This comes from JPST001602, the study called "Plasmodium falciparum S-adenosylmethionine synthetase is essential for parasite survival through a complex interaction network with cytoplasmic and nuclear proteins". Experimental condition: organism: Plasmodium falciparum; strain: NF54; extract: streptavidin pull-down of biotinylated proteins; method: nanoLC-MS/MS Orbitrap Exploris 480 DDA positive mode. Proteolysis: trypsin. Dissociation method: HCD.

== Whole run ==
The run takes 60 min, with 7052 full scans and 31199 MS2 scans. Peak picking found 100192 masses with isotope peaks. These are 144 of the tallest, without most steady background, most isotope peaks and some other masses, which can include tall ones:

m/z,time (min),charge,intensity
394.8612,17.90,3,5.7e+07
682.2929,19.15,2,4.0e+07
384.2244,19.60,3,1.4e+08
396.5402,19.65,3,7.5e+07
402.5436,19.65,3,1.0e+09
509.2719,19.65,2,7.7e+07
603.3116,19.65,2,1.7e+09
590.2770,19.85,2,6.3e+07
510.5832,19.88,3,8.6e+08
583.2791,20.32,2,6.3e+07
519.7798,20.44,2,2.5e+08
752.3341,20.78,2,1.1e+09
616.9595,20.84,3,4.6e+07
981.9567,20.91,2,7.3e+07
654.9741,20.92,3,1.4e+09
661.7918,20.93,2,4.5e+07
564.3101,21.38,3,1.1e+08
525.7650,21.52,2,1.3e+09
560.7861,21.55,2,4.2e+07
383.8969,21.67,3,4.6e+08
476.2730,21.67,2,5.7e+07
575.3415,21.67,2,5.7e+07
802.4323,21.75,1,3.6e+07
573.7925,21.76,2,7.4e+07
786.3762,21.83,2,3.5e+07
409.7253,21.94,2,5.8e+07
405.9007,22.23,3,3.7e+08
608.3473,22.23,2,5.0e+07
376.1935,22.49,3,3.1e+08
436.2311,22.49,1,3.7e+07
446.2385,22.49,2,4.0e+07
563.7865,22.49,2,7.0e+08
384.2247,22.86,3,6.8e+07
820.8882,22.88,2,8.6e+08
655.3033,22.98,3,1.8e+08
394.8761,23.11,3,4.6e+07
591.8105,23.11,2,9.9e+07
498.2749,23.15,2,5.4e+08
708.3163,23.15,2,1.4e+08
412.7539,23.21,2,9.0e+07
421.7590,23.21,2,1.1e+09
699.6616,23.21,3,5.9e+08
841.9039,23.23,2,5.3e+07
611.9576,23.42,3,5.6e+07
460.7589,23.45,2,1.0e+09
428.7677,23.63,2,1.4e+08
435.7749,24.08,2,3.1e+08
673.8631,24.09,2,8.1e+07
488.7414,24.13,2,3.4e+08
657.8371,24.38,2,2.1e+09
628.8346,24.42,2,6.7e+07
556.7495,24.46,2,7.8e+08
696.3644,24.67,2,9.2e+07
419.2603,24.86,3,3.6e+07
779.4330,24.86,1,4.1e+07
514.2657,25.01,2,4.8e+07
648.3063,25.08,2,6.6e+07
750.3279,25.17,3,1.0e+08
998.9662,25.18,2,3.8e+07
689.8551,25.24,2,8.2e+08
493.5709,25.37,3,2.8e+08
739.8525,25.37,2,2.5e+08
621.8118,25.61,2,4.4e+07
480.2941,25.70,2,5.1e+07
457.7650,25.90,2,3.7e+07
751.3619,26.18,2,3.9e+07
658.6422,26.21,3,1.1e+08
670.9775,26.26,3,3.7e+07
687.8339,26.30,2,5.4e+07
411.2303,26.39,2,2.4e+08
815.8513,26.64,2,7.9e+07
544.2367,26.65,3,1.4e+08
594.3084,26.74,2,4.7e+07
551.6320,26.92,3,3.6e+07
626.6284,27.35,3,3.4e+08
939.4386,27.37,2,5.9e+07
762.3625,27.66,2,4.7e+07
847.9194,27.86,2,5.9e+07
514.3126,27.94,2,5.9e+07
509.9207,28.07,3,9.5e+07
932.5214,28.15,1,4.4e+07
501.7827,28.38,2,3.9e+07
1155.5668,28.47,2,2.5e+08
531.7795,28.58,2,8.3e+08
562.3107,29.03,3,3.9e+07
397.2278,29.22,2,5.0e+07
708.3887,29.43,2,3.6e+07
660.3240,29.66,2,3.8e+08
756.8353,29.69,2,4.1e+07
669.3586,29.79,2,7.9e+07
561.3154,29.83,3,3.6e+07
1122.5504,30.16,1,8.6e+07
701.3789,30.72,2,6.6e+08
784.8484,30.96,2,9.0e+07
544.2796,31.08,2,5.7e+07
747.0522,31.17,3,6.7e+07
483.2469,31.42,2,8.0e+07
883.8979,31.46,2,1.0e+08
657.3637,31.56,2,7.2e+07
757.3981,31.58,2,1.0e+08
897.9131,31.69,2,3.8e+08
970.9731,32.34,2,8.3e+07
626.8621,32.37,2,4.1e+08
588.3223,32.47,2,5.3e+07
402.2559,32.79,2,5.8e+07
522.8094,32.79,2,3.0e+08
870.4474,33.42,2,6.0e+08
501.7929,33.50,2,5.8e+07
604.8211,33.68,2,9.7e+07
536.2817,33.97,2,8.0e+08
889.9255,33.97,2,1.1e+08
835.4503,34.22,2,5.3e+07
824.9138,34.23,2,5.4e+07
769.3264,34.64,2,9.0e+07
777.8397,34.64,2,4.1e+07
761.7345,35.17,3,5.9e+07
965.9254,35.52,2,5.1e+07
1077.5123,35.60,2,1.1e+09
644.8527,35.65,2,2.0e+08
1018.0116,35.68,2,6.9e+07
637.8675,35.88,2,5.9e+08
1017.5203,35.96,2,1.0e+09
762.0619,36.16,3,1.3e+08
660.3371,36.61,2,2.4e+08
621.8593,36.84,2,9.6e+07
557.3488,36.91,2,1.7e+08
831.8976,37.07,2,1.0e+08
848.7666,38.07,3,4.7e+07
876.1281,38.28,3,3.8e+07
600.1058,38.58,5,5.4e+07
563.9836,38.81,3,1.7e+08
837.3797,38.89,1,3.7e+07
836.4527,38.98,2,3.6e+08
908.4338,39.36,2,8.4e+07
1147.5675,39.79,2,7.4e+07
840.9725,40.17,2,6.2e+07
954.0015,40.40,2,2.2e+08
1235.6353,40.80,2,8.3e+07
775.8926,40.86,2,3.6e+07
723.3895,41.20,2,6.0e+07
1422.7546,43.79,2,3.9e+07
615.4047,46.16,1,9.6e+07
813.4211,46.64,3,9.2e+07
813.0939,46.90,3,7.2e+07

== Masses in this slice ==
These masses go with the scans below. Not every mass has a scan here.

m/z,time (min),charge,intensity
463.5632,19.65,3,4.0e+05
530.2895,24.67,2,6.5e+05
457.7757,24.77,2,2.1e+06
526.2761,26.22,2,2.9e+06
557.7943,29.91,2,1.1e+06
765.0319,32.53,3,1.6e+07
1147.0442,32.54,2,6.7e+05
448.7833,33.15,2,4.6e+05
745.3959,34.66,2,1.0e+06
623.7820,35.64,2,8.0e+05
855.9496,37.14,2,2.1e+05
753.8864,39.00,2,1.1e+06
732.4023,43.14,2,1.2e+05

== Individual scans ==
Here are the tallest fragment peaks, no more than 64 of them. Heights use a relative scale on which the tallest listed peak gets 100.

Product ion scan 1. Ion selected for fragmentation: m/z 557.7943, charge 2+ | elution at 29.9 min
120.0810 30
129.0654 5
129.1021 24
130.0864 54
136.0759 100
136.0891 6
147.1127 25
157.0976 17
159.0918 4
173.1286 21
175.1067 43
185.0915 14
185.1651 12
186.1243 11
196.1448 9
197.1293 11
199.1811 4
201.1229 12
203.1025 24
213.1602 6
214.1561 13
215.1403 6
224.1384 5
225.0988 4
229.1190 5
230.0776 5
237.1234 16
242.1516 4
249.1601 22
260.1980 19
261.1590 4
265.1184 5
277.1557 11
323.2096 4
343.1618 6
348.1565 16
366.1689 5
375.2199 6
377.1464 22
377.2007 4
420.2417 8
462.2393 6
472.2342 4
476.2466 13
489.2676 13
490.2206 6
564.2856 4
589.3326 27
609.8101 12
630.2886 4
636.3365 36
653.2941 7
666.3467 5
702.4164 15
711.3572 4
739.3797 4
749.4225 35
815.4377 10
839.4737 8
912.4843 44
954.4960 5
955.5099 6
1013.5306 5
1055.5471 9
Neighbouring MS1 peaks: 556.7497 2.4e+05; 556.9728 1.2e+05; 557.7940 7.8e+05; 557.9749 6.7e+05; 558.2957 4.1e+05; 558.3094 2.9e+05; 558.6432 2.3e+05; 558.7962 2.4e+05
Interpreted peaks:
136.0759 → imm. Y
130.0864 → y1-NH3
912.4843 → y7
175.1067 → a2
636.3365 → y5
749.4225 → y6
120.0810 → imm. F
147.1127 → y1
129.1021 → y1-H2O
203.1025 → b2
249.1601 → YL-CO internal
377.1464 → FND internal
260.1980 → y2
348.1565 → b3-H2O
237.1234 → TY-CO internal
185.0915 → b2-H2O
489.2676 → y4
201.1229 → DI-CO internal
277.1557 → YL internal
375.2199 → y3
343.1618 → NDI internal
230.0776 → ND internal
229.1190 → DI internal
1013.5306 → y8
265.1184 → TY internal
366.1689 → b3
261.1590 → LF internal
472.2342 → y4-NH3
Potential peptides: {"TTYLFNDIK": "99%"}
Another precursor seems to contribute: QIVLYTDHIITAER (3+), giving b2 242.1516, y4 476.2466, y5 589.3326, y6 702.4164, y7 839.4737, y8 954.4960, y9 1055.5471

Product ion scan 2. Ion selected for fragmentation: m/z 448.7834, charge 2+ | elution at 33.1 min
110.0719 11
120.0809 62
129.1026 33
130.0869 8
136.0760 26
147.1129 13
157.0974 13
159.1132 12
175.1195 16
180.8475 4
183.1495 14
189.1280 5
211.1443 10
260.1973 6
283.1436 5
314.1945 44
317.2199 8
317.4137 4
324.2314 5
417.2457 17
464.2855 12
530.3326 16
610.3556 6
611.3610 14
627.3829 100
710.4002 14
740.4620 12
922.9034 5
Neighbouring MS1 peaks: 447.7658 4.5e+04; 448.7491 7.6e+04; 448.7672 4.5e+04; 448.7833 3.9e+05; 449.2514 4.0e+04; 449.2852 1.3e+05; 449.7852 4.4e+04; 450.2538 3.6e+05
Interpreted peaks:
627.3829 → y5
314.1945 → y5++
129.1026 → a2
417.2457 → y3
530.3326 → y4
175.1195 → y1
183.1495 → IP-CO internal
157.0974 → b2
740.4620 → y6
211.1443 → IP internal
610.3556 → y5-NH3
324.2314 → IPL internal
Potential peptides: {"GVIPLLER": "99%"}

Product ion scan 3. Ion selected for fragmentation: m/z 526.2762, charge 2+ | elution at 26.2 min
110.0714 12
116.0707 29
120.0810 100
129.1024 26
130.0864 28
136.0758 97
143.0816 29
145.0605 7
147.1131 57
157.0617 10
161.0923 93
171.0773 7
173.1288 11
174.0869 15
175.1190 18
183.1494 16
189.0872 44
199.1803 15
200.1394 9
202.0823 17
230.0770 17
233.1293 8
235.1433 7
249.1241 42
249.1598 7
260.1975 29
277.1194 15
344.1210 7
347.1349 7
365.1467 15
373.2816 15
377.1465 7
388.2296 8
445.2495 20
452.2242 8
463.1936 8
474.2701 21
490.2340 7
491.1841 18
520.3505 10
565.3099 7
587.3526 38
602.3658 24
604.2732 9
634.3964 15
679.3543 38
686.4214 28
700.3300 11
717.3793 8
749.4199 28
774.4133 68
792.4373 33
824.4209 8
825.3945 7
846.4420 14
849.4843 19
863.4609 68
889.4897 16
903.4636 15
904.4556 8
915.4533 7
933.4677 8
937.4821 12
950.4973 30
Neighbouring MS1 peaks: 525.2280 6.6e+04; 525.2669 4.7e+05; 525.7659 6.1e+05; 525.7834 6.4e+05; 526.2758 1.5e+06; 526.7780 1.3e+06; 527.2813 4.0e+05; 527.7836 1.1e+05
Interpreted peaks:
120.0810 → imm. F
161.0923 → a2
863.4609 → y7
147.1131 → y1
189.0872 → b2
950.4973 → y8
260.1975 → y2
130.0864 → y1-NH3
749.4199 → y6
129.1024 → y1-H2O
634.3964 → y5
373.2816 → y3
846.4420 → y7-NH3
520.3505 → y4
933.4677 → y8-NH3
377.1465 → DNF internal
344.1210 → NDN internal
490.2340 → DNFL internal
171.0773 → b2-H2O
Potential peptides: {"TSNDNFLLK": "99%"}
Another precursor seems to contribute: YPLNLYNR (2+), giving y1 175.1190, y3 452.2242, y4 565.3099, y5 679.3543, y6 792.4373, y7 889.4897

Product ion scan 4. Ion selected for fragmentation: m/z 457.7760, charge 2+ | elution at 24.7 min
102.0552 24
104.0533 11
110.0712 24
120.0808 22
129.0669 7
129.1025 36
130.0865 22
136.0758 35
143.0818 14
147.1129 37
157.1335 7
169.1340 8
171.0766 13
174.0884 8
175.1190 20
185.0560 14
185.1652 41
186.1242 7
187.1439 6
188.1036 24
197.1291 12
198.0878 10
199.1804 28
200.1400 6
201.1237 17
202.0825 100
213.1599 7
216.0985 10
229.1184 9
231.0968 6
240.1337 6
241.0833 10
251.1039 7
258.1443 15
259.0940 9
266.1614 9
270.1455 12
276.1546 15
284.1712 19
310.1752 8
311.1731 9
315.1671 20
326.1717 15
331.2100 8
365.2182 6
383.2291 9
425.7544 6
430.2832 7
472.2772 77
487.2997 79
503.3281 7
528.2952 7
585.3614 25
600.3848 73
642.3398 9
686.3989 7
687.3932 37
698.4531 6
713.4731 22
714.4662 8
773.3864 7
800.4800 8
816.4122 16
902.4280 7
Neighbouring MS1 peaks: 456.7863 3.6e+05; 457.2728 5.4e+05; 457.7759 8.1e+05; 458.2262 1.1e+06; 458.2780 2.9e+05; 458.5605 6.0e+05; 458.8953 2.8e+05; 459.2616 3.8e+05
Interpreted peaks:
202.0825 → b2
487.2997 → y5
600.3848 → y6
713.4731 → y7
175.1190 → y1
315.1671 → b3
185.0560 → b2-NH3
331.2100 → y3
174.0884 → a2
430.2832 → y4
Potential peptides: {"SNIIGVGVR": "99%"}

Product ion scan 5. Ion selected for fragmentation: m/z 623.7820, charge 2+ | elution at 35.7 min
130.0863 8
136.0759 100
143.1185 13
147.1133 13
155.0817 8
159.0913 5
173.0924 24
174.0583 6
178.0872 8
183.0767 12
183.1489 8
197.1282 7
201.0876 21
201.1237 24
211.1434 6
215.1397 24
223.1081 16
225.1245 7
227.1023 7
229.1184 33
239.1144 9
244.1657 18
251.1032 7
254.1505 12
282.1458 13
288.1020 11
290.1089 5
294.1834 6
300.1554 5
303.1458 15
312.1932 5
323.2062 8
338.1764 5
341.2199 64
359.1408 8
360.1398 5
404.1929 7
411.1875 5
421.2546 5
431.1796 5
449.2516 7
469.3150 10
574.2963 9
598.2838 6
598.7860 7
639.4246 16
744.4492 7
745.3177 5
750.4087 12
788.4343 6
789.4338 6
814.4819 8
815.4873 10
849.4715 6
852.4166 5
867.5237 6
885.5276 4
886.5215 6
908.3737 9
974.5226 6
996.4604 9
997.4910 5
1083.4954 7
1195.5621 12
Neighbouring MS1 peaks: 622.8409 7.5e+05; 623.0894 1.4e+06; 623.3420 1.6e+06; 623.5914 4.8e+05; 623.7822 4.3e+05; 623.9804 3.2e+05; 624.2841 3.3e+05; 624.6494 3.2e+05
Interpreted peaks:
136.0759 → imm. Y
223.1081 → a2
303.1458 → y2
574.2963 → y5
996.4604 → y9
251.1032 → b2
404.1929 → y3
1083.4954 → y10
852.4166 → y7
Potential peptides: {"YSGSFMGLTHF": "85%", "other": "15%"}

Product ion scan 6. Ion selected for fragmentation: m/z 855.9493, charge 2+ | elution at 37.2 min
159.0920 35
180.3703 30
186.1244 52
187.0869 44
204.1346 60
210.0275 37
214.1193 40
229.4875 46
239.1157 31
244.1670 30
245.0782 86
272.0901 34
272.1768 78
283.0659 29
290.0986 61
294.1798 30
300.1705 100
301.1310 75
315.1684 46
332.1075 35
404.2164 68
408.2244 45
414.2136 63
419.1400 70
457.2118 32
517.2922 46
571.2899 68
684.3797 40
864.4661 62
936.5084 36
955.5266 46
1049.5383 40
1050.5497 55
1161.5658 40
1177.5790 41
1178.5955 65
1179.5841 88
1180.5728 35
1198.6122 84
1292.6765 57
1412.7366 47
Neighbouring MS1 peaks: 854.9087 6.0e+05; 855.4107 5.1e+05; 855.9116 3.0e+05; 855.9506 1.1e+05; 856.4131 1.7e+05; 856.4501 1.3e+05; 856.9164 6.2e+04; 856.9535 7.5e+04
Interpreted peaks:
300.1705 → b2
1198.6122 → y10
272.1768 → a2
571.2899 → y4
414.2136 → b3
955.5266 → y8
408.2244 → y3
159.0920 → imm. W
294.1798 → y2
Potential peptides: {"IWNVNEGTLIYNFK": "99%"}
Another precursor seems to contribute: SSDEIENAFQALAEGK (2+), giving y2 204.1346, b3 290.0986, y4 404.2164, b4 419.1400, y11 1177.5790

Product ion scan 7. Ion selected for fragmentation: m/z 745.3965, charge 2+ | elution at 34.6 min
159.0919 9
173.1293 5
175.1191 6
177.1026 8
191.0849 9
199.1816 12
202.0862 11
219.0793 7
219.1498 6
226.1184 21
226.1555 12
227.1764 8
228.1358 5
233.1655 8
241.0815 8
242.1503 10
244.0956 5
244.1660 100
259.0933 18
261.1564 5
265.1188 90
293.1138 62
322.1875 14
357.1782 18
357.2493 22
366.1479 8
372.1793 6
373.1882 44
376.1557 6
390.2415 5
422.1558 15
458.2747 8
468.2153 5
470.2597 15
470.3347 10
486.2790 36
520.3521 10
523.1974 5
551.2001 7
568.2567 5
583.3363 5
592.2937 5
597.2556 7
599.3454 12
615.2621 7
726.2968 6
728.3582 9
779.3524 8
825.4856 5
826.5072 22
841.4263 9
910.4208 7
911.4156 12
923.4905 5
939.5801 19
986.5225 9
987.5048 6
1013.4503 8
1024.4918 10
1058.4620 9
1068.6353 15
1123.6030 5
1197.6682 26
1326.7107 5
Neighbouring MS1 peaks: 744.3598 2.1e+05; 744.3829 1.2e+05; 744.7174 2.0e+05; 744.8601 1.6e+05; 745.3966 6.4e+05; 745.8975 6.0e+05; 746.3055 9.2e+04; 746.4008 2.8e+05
Interpreted peaks:
244.1660 → y2
265.1188 → a2
293.1138 → b2
1197.6682 → y10
826.5072 → y7
357.2493 → y3
939.5801 → y8
357.1782 → ELN internal
259.0933 → EE internal
1068.6353 → y9
470.2597 → LNEI internal
422.1558 → b3
226.1555 → y2-H2O
199.1816 → IL-CO internal
599.3454 → y10++
470.3347 → y4
227.1764 → IL internal
241.0815 → EE-H2O internal
551.2001 → b4
372.1793 → EEL internal
1326.7107 → y11
244.0956 → NE internal
228.1358 → LN internal
Potential peptides: {"YEEELNEILLPK": "99%"}

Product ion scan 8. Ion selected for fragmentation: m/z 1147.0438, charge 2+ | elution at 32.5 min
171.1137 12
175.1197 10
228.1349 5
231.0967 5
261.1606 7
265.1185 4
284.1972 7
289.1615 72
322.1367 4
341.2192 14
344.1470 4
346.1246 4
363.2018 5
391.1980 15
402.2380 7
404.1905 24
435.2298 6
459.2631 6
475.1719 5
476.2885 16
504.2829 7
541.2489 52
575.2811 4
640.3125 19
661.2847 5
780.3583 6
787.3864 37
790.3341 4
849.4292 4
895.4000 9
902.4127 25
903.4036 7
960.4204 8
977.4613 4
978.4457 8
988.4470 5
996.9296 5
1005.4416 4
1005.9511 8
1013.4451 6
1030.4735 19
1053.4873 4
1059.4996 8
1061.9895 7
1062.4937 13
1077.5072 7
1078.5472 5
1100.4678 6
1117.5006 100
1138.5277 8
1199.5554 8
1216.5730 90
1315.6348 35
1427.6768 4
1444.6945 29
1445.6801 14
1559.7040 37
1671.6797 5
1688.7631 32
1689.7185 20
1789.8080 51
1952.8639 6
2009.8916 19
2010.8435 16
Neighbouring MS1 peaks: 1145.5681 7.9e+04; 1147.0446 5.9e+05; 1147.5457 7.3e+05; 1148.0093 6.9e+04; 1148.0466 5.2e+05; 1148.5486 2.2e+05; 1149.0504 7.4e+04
Interpreted peaks:
1117.5006 → y9
1216.5730 → y10
289.1615 → y2
541.2489 → y4
1789.8080 → y15
787.3864 → y6
1559.7040 → y13
1315.6348 → y11
1688.7631 → y14
1444.6945 → y12
902.4127 → y7
404.1905 → y3
1030.4735 → y8
640.3125 → y5
2009.8916 → y17
476.2885 → a5
341.2192 → b4
1062.4937 → y18++ isotope
171.1137 → b2
175.1197 → y1
895.4000 → y15++
1005.9511 → y17++ isotope
978.4457 → b9
1059.4996 → b10-H2O
1138.5277 → prec-NH3++
1199.5554 → y10-NH3
960.4204 → b9-H2O
1077.5072 → b10
1061.9895 → y18++
504.2829 → b5
284.1972 → b3
1100.4678 → y9-NH3
1013.4451 → y8-NH3
1952.8639 → y16
780.3583 → y13++
996.9296 → y17-NH3++
231.0967 → TE internal
265.1185 → YT internal
1053.4873 → y18-NH3++
346.1246 → TED internal
1427.6768 → y12-NH3
1005.4416 → y17++
344.1470 → DEV internal
Potential peptides: {"GILGYTEDEVVSQDFVHDNR": "99%"}

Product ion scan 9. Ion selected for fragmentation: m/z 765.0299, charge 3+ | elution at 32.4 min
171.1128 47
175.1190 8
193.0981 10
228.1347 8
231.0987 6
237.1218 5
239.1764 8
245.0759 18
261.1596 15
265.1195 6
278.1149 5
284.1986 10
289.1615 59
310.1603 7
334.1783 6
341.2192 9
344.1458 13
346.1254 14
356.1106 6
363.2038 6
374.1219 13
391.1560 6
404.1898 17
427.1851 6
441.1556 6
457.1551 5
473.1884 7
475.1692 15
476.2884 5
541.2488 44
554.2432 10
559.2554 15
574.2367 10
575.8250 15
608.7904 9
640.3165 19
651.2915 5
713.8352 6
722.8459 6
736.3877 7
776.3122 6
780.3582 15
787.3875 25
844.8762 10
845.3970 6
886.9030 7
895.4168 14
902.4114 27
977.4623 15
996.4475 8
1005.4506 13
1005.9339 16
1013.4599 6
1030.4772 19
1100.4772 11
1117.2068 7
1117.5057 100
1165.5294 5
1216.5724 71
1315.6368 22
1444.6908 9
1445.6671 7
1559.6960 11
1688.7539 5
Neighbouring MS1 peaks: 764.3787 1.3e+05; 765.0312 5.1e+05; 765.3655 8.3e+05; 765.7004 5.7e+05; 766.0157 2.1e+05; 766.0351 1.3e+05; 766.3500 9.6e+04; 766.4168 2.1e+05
The same neutral mass as scan 8, at another charge and at about the same time. The peaks in common include that scan's y9, y10, y11, y12, y13, y13++, y14 and y17++.
Interpreted peaks:
1117.5057 → y9
1216.5724 → y10
289.1615 → y2
171.1128 → b2
541.2488 → y4
902.4114 → y7
787.3875 → y6
1315.6368 → y11
1030.4772 → y8
640.3165 → y5
245.0759 → ED internal
404.1898 → y3
475.1692 → TEDE internal
559.2554 → y9++
780.3582 → y13++
346.1254 → TED internal
374.1219 → EDE internal
1005.4506 → y17++
344.1458 → DEV internal
1100.4772 → y9-NH3
1559.6960 → y13
844.8762 → y14++
284.1986 → b3
608.7904 → y10++
341.2192 → b4
1444.6908 → y12
175.1190 → y1
996.4475 → y17-H2O++
473.1884 → EDEV internal
713.8352 → y12-H2O++
334.1783 → LGY internal
722.8459 → y12++
265.1195 → YT internal
356.1106 → EDE-H2O internal
231.0987 → TE internal
1688.7539 → y14
237.1218 → YT-CO internal
Potential peptides: {"GILGYTEDEVVSQDFVHDNR": "99%"}

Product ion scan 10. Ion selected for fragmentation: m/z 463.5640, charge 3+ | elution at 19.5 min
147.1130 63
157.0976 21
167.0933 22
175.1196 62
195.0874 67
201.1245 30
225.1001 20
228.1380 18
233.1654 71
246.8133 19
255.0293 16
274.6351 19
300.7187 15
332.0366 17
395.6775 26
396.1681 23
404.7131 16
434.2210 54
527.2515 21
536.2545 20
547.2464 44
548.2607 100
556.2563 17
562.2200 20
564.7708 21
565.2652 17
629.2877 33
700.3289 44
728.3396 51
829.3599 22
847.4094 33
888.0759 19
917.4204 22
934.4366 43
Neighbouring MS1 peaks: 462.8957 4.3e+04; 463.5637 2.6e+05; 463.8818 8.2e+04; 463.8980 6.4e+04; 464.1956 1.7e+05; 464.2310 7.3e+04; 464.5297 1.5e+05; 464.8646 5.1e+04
Interpreted peaks:
548.2607 → y4
233.1654 → a2
195.0874 → GH internal
175.1196 → y1
434.2210 → y3
728.3396 → b7
934.4366 → y8
847.4094 → y7
167.0933 → GH-CO internal
917.4204 → y8-NH3
564.7708 → y10++
527.2515 → y9-H2O++
536.2545 → y9++
225.1001 → HS internal
274.6351 → y4++
556.2563 → y10-NH3++
Potential peptides: {"FIGHSGEINC[Carbamidomethyl]VR": "99%"}

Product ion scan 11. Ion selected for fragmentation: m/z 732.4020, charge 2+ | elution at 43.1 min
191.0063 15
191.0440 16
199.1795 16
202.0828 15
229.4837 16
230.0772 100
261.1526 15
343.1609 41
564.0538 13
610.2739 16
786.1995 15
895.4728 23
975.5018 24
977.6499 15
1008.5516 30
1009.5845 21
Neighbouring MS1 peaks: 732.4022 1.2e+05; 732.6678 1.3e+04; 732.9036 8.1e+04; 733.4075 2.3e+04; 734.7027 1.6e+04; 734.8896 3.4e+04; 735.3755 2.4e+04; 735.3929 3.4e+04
Interpreted peaks:
230.0772 → b2
343.1609 → b3
1008.5516 → y8
895.4728 → y7
202.0828 → a2
261.1526 → y2
Potential peptides: {"DNLLIMNILYNK": "90%"}

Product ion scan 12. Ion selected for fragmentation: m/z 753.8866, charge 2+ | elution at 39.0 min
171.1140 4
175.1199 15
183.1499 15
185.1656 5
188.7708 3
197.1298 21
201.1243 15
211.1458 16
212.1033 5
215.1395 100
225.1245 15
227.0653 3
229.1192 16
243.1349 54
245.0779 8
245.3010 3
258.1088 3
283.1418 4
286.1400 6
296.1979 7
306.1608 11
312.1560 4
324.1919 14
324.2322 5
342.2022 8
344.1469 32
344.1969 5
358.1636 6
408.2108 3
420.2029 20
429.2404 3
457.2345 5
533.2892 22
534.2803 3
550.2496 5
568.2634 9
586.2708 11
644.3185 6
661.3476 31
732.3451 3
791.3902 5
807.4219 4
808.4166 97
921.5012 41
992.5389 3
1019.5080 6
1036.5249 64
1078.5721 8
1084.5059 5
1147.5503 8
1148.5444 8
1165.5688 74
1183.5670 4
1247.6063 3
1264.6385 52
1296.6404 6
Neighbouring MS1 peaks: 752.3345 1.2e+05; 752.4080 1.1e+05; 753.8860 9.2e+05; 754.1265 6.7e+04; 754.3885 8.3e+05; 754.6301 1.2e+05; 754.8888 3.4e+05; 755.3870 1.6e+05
Interpreted peaks:
215.1395 → a2
808.4166 → y6
1165.5688 → y9
1036.5249 → y8
243.1349 → b2
1264.6385 → y10
921.5012 → y7
344.1469 → VED internal
661.3476 → y5
533.2892 → y4
420.2029 → y3
229.1192 → VE internal
175.1199 → y1
225.1245 → b2-H2O
201.1243 → VE-CO internal
324.1919 → b3-H2O
306.1608 → y2
586.2708 → b5
568.2634 → b5-H2O
245.0779 → ED internal
342.2022 → b3
1148.5444 → y9-NH3
1147.5503 → y9-H2O
358.1636 → EDI internal
1019.5080 → y8-NH3
644.3185 → y5-NH3
457.2345 → IVED internal
791.3902 → y6-NH3
227.0653 → ED-H2O internal
1247.6063 → y10-NH3
Potential peptides: {"EIVEDIFQLNMR": "99%"}

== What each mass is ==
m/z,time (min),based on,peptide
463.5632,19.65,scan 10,FIGHSGEINC[Carbamidomethyl]VR
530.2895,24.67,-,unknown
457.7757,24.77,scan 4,SNIIGVGVR
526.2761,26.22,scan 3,TSNDNFLLK
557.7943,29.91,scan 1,TTYLFNDIK
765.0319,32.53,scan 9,GILGYTEDEVVSQDFVHDNR
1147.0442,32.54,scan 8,GILGYTEDEVVSQDFVHDNR
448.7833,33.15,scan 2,GVIPLLER
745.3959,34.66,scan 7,YEEELNEILLPK
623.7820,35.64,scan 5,YSGSFMGLTHF
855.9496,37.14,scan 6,IWNVNEGTLIYNFK
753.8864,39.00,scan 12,EIVEDIFQLNMR
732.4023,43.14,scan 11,DNLLIMNILYNK